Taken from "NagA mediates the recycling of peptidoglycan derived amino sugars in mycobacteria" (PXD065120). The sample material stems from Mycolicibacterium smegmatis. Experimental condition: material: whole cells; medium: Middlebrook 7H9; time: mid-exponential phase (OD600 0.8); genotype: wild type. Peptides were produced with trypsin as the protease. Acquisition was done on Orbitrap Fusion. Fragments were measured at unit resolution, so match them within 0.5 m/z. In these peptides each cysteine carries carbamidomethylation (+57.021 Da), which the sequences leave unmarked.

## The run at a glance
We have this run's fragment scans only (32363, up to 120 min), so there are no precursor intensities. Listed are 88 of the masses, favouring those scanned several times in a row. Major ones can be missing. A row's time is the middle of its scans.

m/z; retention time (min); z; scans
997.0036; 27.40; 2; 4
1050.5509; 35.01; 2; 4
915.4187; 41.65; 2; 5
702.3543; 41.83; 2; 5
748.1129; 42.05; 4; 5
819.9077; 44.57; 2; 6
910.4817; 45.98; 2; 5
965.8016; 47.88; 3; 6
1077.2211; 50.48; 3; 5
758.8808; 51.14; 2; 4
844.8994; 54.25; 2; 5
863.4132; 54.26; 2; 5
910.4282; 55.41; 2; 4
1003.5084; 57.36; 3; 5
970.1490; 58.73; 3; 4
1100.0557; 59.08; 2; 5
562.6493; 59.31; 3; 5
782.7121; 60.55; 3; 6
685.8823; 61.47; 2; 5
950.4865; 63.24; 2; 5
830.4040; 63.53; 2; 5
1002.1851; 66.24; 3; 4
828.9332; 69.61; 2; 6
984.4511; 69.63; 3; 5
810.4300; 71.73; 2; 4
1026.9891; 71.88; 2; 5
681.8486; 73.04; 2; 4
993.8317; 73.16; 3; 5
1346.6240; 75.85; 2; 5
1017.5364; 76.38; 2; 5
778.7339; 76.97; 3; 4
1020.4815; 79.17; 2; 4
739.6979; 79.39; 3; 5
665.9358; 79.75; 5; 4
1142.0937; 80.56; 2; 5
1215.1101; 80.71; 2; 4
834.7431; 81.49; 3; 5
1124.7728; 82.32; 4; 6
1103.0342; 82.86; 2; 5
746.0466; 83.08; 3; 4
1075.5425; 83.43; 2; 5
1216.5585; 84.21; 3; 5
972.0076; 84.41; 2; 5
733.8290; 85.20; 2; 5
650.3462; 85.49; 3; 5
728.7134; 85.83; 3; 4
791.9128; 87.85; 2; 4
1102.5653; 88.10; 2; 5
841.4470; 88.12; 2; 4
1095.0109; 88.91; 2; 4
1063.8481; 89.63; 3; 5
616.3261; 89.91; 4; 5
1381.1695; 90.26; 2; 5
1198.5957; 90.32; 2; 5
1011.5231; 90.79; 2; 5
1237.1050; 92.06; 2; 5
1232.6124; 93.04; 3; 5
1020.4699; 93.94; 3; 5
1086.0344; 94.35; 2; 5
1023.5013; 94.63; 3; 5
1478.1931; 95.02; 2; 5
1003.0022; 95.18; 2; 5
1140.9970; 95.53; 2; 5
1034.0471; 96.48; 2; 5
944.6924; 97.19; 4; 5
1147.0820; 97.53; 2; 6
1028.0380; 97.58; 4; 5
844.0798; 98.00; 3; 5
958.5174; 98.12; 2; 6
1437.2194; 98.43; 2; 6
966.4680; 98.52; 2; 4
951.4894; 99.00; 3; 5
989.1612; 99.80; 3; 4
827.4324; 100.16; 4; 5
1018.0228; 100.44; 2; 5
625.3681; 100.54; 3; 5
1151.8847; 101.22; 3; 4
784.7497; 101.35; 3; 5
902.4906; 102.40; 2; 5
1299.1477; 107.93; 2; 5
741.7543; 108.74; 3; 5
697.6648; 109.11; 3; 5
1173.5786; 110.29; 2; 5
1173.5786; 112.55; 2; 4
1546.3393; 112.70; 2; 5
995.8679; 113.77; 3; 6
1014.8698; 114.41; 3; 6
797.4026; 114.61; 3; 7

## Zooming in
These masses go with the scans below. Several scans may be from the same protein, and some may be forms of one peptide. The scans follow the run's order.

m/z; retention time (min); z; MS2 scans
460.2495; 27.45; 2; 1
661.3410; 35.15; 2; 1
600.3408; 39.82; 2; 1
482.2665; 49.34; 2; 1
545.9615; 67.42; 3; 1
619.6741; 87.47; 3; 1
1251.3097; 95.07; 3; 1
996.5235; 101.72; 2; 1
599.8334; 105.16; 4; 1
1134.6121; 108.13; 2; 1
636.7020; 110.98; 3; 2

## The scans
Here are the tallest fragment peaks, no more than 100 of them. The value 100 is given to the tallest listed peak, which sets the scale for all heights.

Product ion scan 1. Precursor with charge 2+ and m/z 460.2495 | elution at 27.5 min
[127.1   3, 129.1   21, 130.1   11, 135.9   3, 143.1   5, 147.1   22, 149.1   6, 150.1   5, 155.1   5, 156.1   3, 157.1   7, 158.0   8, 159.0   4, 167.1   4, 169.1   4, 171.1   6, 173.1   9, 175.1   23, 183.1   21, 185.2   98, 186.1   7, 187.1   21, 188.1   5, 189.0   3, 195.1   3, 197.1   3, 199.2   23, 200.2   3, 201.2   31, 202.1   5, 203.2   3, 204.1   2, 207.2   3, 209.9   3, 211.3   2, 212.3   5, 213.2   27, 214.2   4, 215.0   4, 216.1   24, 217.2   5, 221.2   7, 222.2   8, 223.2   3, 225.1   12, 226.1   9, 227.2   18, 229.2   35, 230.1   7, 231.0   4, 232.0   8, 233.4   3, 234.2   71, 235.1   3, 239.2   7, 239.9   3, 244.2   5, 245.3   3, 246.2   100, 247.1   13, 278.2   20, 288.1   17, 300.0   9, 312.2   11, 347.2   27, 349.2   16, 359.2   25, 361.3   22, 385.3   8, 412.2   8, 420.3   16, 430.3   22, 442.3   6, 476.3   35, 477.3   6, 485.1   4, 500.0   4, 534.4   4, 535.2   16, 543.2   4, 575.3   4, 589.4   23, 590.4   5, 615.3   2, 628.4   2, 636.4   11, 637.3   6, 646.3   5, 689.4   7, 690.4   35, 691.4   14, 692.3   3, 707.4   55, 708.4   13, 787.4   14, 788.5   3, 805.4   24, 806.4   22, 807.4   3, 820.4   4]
Proposed peptide: LVATDAAMK, confident
From: Acyl-CoA dehydrogenase (MSMEG_0108, A0QNN6)
Peak annotations: 147.1 is y(1)+, 278.2 is y(2)+, 349.2 is y(3)+, 420.3 is y(4)+, 535.2 is y(5)+, 636.4 is y(6)+, 707.4 is y(7)+, 806.4 is y(8)+, 213.2 is b(2)+, 385.3 is b(4)+, 129.1 is y(1)-H2O+, 689.4 is y(7)-H2O+, 690.4 is y(7)-NH3+, 195.1 is b(2)-H2O+, 185.2 is a(2)+, 637.3 is y(6)+ iso1, 691.4 is y(7)-NH3+ iso1, 708.4 is y(7)+ iso1, 807.4 is y(8)+ iso1

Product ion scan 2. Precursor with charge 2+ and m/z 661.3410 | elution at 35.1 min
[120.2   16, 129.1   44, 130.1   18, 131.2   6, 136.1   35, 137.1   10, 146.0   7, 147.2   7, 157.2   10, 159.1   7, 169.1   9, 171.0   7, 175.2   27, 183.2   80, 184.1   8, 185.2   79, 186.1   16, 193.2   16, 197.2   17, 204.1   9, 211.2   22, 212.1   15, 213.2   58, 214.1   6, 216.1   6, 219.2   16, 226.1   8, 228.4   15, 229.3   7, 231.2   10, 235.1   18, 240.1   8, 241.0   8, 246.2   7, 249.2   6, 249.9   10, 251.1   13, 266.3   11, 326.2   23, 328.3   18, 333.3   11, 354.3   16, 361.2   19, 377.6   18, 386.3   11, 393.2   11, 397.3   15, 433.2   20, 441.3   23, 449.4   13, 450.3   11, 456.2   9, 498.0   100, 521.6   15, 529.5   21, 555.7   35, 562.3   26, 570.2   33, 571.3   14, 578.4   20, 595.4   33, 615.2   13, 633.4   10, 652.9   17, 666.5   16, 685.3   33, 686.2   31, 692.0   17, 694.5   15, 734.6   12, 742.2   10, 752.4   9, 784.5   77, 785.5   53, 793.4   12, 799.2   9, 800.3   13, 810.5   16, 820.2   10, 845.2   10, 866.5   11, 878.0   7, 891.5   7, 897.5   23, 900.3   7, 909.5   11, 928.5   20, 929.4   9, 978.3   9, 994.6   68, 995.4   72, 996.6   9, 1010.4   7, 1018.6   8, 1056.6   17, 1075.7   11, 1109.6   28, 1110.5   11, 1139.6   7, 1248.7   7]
Proposed peptide: VLDPIVDEHER, confident
From: Acyl-CoA dehydrogenase (MSMEG_0108, A0QNN6)
Peak annotations: 175.2 is y(1)+, 441.3 is y(3)+, 570.2 is y(4)+, 685.3 is y(5)+, 784.5 is y(6)+, 897.5 is y(7)+, 449.4 is y(7)++, 994.6 is y(8)+, 498.0 is y(8)++, 1109.6 is y(9)+, 555.7 is y(9)++, 213.2 is b(2)+, 328.3 is b(3)+, 752.4 is b(7)+, 1018.6 is b(9)+, 157.2 is y(1)-H2O+, 185.2 is a(2)+, 397.3 is a(4)+, 571.3 is y(4)+ iso1, 1110.5 is y(9)+ iso1

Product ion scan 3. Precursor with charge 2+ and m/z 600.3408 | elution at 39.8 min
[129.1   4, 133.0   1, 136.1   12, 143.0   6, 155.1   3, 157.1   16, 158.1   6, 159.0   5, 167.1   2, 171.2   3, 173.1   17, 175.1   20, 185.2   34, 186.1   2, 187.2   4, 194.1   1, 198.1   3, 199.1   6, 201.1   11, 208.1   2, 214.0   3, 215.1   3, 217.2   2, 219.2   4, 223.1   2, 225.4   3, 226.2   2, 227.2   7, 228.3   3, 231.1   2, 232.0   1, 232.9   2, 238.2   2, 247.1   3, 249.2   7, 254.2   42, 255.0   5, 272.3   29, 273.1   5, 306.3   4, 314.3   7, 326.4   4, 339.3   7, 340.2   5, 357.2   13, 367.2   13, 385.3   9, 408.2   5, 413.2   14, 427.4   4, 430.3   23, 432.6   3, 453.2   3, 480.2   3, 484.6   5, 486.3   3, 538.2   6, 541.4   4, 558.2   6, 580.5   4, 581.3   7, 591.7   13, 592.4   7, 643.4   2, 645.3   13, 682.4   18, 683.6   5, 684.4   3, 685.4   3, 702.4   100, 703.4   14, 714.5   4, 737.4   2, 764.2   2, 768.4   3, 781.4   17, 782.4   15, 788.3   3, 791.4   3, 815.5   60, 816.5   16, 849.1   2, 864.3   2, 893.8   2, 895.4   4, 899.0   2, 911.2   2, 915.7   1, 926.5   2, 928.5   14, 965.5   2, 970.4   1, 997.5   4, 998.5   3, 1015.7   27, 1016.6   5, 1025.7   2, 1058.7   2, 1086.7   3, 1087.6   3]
Proposed peptide: LASLIGSQPSAR, confident
From: beta-N-acetylhexosaminidase (MSMEG_0361, A0QPD6)
Peak annotations: 175.1 is y(1)+, 430.3 is y(4)+, 558.2 is y(5)+, 645.3 is y(6)+, 702.4 is y(7)+, 815.5 is y(8)+, 928.5 is y(9)+, 1015.7 is y(10)+, 1086.7 is y(11)+, 185.2 is b(2)+, 272.3 is b(3)+, 385.3 is b(4)+, 1025.7 is b(11)+, 413.2 is y(4)-NH3+, 254.2 is b(3)-H2O+, 367.2 is b(4)-H2O+, 357.2 is a(4)+, 157.1 is a(2)+ or y(1)-H2O+, 703.4 is y(7)+ iso1, 816.5 is y(8)+ iso1, 1016.6 is y(10)+ iso1

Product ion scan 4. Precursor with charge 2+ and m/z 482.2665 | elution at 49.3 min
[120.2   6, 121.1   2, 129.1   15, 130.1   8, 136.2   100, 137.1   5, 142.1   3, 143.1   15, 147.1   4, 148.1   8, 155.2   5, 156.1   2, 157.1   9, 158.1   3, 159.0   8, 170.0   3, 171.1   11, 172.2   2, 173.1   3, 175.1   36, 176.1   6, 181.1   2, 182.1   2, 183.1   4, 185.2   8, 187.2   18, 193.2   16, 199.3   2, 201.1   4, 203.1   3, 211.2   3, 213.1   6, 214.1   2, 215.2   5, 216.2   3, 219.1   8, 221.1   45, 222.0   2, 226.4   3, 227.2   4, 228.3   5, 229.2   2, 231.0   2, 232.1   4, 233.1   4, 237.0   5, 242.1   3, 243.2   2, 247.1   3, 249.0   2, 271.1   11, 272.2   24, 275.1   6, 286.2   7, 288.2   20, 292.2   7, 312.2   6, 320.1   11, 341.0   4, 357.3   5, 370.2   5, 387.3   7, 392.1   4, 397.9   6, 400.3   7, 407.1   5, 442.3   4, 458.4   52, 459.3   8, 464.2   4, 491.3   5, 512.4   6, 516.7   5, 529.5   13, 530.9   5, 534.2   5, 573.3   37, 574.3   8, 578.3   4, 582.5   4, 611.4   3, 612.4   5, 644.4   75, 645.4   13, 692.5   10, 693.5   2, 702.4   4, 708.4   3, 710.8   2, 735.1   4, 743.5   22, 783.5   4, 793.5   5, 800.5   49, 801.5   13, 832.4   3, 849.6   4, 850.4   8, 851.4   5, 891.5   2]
Proposed peptide: YGVADAVLR, confident
From: beta-N-acetylhexosaminidase (MSMEG_0361, A0QPD6)
Peak annotations: 175.1 is y(1)+, 288.2 is y(2)+, 387.3 is y(3)+, 458.4 is y(4)+, 573.3 is y(5)+, 644.4 is y(6)+, 743.5 is y(7)+, 800.5 is y(8)+, 221.1 is b(2)+, 320.1 is b(3)+, 157.1 is y(1)-H2O+, 271.1 is y(2)-NH3+, 370.2 is y(3)-NH3+, 203.1 is b(2)-H2O+, 193.2 is a(2)+, 292.2 is a(3)+, 459.3 is y(4)+ iso1, 574.3 is y(5)+ iso1, 645.4 is y(6)+ iso1, 801.5 is y(8)+ iso1

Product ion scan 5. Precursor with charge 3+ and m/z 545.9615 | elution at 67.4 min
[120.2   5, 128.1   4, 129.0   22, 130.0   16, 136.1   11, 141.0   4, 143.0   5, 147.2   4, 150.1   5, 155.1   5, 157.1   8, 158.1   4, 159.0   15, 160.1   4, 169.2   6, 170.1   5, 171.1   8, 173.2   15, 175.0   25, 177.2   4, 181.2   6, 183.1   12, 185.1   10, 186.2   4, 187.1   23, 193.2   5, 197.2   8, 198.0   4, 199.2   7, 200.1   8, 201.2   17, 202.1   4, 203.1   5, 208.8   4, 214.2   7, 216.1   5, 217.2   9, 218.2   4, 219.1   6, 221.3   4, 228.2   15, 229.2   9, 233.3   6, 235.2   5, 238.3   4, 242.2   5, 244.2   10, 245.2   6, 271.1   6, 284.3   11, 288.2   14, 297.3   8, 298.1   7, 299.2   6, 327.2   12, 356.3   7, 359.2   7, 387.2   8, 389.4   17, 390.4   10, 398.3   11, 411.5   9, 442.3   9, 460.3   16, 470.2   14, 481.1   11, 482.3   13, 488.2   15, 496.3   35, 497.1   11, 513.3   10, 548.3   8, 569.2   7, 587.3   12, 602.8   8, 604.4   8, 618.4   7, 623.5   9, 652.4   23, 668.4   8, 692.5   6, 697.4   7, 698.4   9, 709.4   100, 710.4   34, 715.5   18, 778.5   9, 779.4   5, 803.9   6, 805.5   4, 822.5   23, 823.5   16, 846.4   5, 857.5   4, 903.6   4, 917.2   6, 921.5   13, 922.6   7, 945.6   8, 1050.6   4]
Proposed peptide: VTTDAVQVLGGVGYTR, confident
From: Acyl-CoA dehydrogenase (MSMEG_0108, A0QNN6)
Peak annotations: 175.0 is y(1)+, 496.3 is y(4)+, 652.4 is y(6)+, 709.4 is y(7)+, 822.5 is y(8)+, 921.5 is y(9)+, 201.2 is b(2)+, 488.2 is b(5)+, 587.3 is b(6)+, 715.5 is b(7)+, 157.1 is y(1)-H2O+, 183.1 is b(2)-H2O+, 284.3 is b(3)-H2O+, 470.2 is b(5)-H2O+, 697.4 is b(7)-H2O+, 698.4 is b(7)-NH3+, 173.2 is a(2)+, 460.3 is a(5)+, 136.1 is immonium Y, 710.4 is y(7)+ iso1, 922.6 is y(9)+ iso1

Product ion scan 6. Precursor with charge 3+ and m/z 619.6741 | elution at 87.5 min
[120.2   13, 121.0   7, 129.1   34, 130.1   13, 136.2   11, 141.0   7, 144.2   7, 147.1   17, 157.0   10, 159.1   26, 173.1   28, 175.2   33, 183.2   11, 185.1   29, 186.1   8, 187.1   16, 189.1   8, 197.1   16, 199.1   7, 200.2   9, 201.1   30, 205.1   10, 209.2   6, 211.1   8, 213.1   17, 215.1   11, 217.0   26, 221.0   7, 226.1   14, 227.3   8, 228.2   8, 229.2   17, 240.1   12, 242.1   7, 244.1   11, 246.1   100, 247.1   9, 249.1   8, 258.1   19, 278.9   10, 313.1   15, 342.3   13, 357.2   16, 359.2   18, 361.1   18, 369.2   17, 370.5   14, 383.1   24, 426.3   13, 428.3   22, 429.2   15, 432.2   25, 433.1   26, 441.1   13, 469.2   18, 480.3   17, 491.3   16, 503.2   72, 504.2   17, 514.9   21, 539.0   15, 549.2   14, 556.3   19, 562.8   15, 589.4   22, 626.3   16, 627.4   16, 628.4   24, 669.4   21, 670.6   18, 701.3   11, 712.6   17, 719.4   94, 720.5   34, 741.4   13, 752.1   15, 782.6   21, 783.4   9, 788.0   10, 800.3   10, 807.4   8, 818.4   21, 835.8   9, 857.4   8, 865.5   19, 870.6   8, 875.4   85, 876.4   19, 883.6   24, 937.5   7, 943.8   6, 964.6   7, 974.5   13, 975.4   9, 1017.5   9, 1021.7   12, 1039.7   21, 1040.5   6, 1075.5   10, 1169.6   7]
Proposed peptide: DKLAQLLTVGVTDAADAR, confident
From: beta-N-acetylhexosaminidase (MSMEG_0361, A0QPD6)
Peak annotations: 175.2 is y(1)+, 246.1 is y(2)+, 361.1 is y(3)+, 432.2 is y(4)+, 503.2 is y(5)+, 719.4 is y(7)+, 818.4 is y(8)+, 875.4 is y(9)+, 974.5 is y(10)+, 1075.5 is y(11)+, 807.4 is y(16)++, 244.1 is b(2)+, 357.2 is b(3)+, 428.3 is b(4)+, 556.3 is b(5)+, 278.9 is b(5)++, 669.4 is b(6)+, 782.6 is b(7)+, 883.6 is b(8)+, 1039.7 is b(10)+, 229.2 is y(2)-NH3+, 857.4 is y(9)-H2O+, 226.1 is b(2)-H2O+, 865.5 is b(8)-H2O+, 964.6 is b(9)-H2O+, 504.2 is y(5)+ iso1, 720.5 is y(7)+ iso1, 783.4 is b(7)+ iso1, 876.4 is y(9)+ iso1, 975.4 is y(10)+ iso1, 1040.5 is b(10)+ iso1

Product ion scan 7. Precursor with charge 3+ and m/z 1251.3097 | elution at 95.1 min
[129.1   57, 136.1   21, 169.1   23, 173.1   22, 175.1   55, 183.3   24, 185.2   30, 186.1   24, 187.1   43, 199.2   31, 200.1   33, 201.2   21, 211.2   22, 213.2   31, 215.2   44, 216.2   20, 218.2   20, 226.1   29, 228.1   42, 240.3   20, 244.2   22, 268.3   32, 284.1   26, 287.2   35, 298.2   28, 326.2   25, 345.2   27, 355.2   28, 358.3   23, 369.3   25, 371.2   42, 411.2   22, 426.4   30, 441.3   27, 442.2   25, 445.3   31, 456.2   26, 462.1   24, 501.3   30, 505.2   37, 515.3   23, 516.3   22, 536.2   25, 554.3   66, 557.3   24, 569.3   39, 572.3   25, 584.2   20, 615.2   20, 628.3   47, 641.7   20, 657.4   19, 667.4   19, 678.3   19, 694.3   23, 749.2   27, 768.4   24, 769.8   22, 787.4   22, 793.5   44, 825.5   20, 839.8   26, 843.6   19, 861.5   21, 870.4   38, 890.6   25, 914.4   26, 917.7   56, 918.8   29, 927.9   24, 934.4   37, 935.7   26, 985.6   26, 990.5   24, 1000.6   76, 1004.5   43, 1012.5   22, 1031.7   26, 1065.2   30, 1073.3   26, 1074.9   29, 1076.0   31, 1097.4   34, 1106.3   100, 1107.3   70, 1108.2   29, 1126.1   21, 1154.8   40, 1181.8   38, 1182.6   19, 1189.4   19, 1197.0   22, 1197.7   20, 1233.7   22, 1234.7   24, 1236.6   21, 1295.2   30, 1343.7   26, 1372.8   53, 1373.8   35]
Proposed peptide: TLTGQAPVAVM[Oxidation]VGHM[Oxidation]QVPGLTGSDPASLSPAAYNLLR, fairly confident
From: beta-N-acetylhexosaminidase (MSMEG_0361, A0QPD6)
Peak annotations: 175.1 is y(1)+, 515.3 is y(4)+, 678.3 is y(5)+, 917.7 is y(8)+, 1004.5 is y(9)+, 1372.8 is y(13)+, 1000.6 is y(20)++, 215.2 is b(2)+, 501.3 is b(5)+, 572.3 is b(6)+, 768.4 is b(8)+, 298.2 is b(3)-H2O+, 554.3 is b(6)-H2O+, 1181.8 is b(24)-H2O++, 187.1 is a(2)+, 345.2 is a(4)+, 136.1 is immonium Y, 918.8 is y(8)+ iso1, 1373.8 is y(13)+ iso1

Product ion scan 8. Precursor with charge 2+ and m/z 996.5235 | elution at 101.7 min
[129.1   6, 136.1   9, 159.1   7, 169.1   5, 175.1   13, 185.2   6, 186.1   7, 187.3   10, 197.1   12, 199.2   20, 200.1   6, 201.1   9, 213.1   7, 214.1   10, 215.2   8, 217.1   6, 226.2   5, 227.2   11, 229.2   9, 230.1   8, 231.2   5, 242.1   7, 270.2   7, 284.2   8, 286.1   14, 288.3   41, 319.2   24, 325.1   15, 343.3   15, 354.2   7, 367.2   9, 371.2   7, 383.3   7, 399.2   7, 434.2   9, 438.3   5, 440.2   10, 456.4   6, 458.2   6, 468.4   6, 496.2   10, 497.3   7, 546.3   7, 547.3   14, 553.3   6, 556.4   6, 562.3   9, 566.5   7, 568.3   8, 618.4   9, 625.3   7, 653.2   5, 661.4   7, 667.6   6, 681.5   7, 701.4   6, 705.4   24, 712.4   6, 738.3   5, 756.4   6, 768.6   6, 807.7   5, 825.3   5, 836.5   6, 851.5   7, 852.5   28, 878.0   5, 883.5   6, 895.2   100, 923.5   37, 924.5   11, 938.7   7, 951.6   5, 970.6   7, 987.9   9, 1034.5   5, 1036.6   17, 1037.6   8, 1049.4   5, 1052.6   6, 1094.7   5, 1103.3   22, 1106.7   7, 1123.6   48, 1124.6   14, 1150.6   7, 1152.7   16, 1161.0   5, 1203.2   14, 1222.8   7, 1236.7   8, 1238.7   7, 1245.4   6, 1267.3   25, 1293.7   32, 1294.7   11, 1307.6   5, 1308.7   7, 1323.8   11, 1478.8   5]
Proposed peptide: LIGTEGQGLSIAFSALDSGR, confident
From: Acyl-CoA dehydrogenase (MSMEG_0108, A0QNN6)
Peak annotations: 175.1 is y(1)+, 319.2 is y(3)+, 434.2 is y(4)+, 547.3 is y(5)+, 618.4 is y(6)+, 705.4 is y(7)+, 923.5 is y(9)+, 1036.6 is y(10)+, 1123.6 is y(11)+, 562.3 is y(11)++, 1236.7 is y(12)+, 1293.7 is y(13)+, 1478.8 is y(15)+, 883.5 is y(18)++, 227.2 is b(2)+, 284.2 is b(3)+, 756.4 is b(8)+, 214.1 is y(2)-H2O+, 367.2 is b(4)-H2O+, 496.2 is b(5)-H2O+, 681.5 is b(7)-H2O+, 851.5 is b(9)-H2O+, 938.7 is b(10)-H2O+, 1052.6 is b(11)-NH3+, 199.2 is a(2)+, 852.5 is y(8)+ or b(9)-NH3+, 987.9 is precursor-H2O++, 924.5 is y(9)+ iso1, 1037.6 is y(10)+ iso1, 1124.6 is y(11)+ iso1, 1294.7 is y(13)+ iso1

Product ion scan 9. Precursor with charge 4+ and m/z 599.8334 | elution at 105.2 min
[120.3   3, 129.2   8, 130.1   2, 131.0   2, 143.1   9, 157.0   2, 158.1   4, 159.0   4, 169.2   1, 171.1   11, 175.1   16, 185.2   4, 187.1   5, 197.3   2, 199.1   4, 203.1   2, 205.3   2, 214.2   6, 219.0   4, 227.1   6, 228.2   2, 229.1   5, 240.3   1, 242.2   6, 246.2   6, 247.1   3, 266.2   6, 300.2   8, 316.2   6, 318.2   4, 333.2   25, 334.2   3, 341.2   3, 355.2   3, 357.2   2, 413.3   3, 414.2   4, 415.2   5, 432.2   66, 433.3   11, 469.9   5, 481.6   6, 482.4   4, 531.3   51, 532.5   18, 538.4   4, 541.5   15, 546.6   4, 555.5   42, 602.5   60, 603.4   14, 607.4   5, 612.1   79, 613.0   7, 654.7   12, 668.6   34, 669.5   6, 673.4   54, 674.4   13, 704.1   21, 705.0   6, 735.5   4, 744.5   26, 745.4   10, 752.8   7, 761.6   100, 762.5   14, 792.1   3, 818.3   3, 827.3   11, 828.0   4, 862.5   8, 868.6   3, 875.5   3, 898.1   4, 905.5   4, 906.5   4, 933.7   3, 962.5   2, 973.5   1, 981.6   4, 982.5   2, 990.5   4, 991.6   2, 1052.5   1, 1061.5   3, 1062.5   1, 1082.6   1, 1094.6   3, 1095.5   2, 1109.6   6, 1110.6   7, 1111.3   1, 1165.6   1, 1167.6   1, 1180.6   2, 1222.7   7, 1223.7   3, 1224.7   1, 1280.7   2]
Proposed peptide: KIIDHQGLGFLLADMAAAVVSAR, confident
From: Acyl-CoA dehydrogenase (MSMEG_0108, A0QNN6)
Peak annotations: 175.1 is y(1)+, 246.2 is y(2)+, 333.2 is y(3)+, 432.2 is y(4)+, 531.3 is y(5)+, 266.2 is y(5)++, 602.5 is y(6)+, 673.4 is y(7)+, 744.5 is y(8)+, 875.5 is y(9)+, 990.5 is y(10)+, 1061.5 is y(11)+, 242.2 is b(2)+, 355.2 is b(3)+, 607.4 is b(5)+, 735.5 is b(6)+, 905.5 is b(8)+, 962.5 is b(9)+, 1109.6 is b(10)+, 555.5 is b(10)++, 1222.7 is b(11)+, 612.1 is b(11)++, 668.6 is b(12)++, 704.1 is b(13)++, 761.6 is b(14)++, 827.3 is b(15)++, 862.5 is b(16)++, 898.1 is b(17)++, 933.7 is b(18)++, 229.1 is y(2)-NH3+, 316.2 is y(3)-NH3+, 415.2 is y(4)-NH3+, 214.2 is a(2)+, 433.3 is y(4)+ iso1, 532.5 is y(5)+ iso1, 603.4 is y(6)+ iso1, 674.4 is y(7)+ iso1, 745.4 is y(8)+ iso1, 991.6 is y(10)+ iso1, 1062.5 is y(11)+ iso1, 1223.7 is b(11)+ iso1

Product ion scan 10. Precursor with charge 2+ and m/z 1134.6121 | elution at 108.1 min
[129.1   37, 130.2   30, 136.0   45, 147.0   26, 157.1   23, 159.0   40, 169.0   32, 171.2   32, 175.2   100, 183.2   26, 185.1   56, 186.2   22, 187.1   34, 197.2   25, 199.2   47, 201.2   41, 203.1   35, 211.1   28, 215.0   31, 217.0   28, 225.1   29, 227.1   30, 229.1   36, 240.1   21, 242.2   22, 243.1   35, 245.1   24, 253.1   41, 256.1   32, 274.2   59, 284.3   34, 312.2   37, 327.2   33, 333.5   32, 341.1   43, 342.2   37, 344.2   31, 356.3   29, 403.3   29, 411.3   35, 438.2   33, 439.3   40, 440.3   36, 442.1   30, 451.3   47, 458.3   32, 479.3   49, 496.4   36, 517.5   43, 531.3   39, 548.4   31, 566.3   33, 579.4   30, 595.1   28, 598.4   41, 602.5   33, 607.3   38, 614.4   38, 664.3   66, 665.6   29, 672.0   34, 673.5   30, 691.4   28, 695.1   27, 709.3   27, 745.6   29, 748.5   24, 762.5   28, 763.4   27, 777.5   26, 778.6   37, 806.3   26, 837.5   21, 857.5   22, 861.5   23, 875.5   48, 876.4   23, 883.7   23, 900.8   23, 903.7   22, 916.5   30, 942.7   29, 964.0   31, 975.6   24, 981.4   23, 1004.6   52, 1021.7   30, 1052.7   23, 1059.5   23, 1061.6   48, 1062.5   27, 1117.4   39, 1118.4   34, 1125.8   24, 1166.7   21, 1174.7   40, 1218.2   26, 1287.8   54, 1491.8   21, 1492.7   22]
Compared with scan 9, this peptide measures about 128.09 Da lighter. Shared peaks include that scan's y(1)+, y(5)+, y(6)+, y(7)+, y(9)+ and y(11)+. Shifted by that mass: scan 9's b(3)+ to 227.1 (b(2)+ here), b(5)+ to 479.3 (b(4)+ here), b(6)+ to 607.3 (b(5)+ here), b(8)+ to 777.5 (b(7)+ here), b(10)+ to 981.4 (b(9)+ here).
Proposed peptide: IIDHQGLGFLLADMAAAVVSAR, confident
From: Acyl-CoA dehydrogenase (MSMEG_0108, A0QNN6)
Peak annotations: 175.2 is y(1)+, 531.3 is y(5)+, 602.5 is y(6)+, 673.5 is y(7)+, 875.5 is y(9)+, 1061.6 is y(11)+, 1174.7 is y(12)+, 1287.8 is y(13)+, 1491.8 is y(15)+, 964.0 is y(19)++, 1021.7 is y(20)++, 227.1 is b(2)+, 479.3 is b(4)+, 607.3 is b(5)+, 664.3 is b(6)+, 777.5 is b(7)+, 981.4 is b(9)+, 157.1 is y(1)-H2O+, 857.5 is y(9)-H2O+, 199.2 is a(2)+, 451.3 is a(4)+, 579.4 is a(5)+, 1125.8 is precursor-H2O++, 876.4 is y(9)+ iso1, 1062.5 is y(11)+ iso1, 1492.7 is y(15)+ iso1

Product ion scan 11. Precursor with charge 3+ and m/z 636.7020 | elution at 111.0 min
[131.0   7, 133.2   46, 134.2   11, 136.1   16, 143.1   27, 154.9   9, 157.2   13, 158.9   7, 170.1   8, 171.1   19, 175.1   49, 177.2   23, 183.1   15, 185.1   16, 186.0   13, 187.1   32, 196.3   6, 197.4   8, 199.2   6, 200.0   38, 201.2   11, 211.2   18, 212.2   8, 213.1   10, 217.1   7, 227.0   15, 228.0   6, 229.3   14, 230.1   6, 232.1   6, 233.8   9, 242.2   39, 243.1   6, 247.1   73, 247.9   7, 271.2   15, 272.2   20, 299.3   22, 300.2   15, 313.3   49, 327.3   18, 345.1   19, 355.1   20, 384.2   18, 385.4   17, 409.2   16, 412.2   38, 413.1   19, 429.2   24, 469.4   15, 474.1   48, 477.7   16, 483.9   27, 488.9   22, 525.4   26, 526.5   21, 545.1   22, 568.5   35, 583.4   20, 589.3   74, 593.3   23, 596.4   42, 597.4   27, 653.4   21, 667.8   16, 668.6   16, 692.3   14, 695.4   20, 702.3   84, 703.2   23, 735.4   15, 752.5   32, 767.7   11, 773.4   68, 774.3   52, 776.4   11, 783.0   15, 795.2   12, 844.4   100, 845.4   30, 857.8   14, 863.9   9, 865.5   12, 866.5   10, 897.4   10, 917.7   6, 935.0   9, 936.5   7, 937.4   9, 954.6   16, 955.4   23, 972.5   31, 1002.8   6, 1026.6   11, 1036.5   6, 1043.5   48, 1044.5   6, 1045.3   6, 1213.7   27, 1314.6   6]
Proposed peptide: LGIAAVAVGIAQAALDEAVR, confident
From: Acyl-CoA dehydrogenase (MSMEG_0108, A0QNN6)
Peak annotations: 175.1 is y(1)+, 345.1 is y(3)+, 474.1 is y(4)+, 589.3 is y(5)+, 702.3 is y(6)+, 773.4 is y(7)+, 844.4 is y(8)+, 972.5 is y(9)+, 1043.5 is y(10)+, 1213.7 is y(12)+, 692.3 is y(14)++, 171.1 is b(2)+, 525.4 is b(6)+, 596.4 is b(7)+, 695.4 is b(8)+, 752.5 is b(9)+, 865.5 is b(10)+, 936.5 is b(11)+, 568.5 is b(13)++, 955.4 is y(9)-NH3+, 1026.6 is y(10)-NH3+, 143.1 is a(2)+, 703.2 is y(6)+ iso1, 845.4 is y(8)+ iso1, 1044.5 is y(10)+ iso1

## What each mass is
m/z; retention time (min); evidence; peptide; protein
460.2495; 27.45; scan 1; LVATDAAMK; Acyl-CoA dehydrogenase (A0QNN6)
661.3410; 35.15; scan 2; VLDPIVDEHER; Acyl-CoA dehydrogenase (A0QNN6)
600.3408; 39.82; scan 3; LASLIGSQPSAR; beta-N-acetylhexosaminidase (A0QPD6)
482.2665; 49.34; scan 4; YGVADAVLR; beta-N-acetylhexosaminidase (A0QPD6)
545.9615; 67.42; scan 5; VTTDAVQVLGGVGYTR; Acyl-CoA dehydrogenase (A0QNN6)
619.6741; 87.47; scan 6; DKLAQLLTVGVTDAADAR; beta-N-acetylhexosaminidase (A0QPD6)
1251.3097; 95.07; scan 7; TLTGQAPVAVM[Oxidation]VGHM[Oxidation]QVPGLTGSDPASLSPAAYNLLR; beta-N-acetylhexosaminidase (A0QPD6)
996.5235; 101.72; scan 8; LIGTEGQGLSIAFSALDSGR; Acyl-CoA dehydrogenase (A0QNN6)
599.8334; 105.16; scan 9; KIIDHQGLGFLLADMAAAVVSAR; Acyl-CoA dehydrogenase (A0QNN6)
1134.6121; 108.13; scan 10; IIDHQGLGFLLADMAAAVVSAR; Acyl-CoA dehydrogenase (A0QNN6)
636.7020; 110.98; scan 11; LGIAAVAVGIAQAALDEAVR; Acyl-CoA dehydrogenase (A0QNN6)

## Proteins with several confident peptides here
- Scans 1, 2, 5, 8, 9, 10 and 11: 7 peptides of Acyl-CoA dehydrogenase (MSMEG_0108, A0QNN6). These scans cover residues 26-36, 224-263, 274-296 and 321-345 of its 379 residues.
- Scans 3, 4, 6 and 7: 4 peptides of beta-N-acetylhexosaminidase (MSMEG_0361, A0QPD6). These scans cover residues 65-82, 135-146, 260-296 and 324-332 of its 387 residues.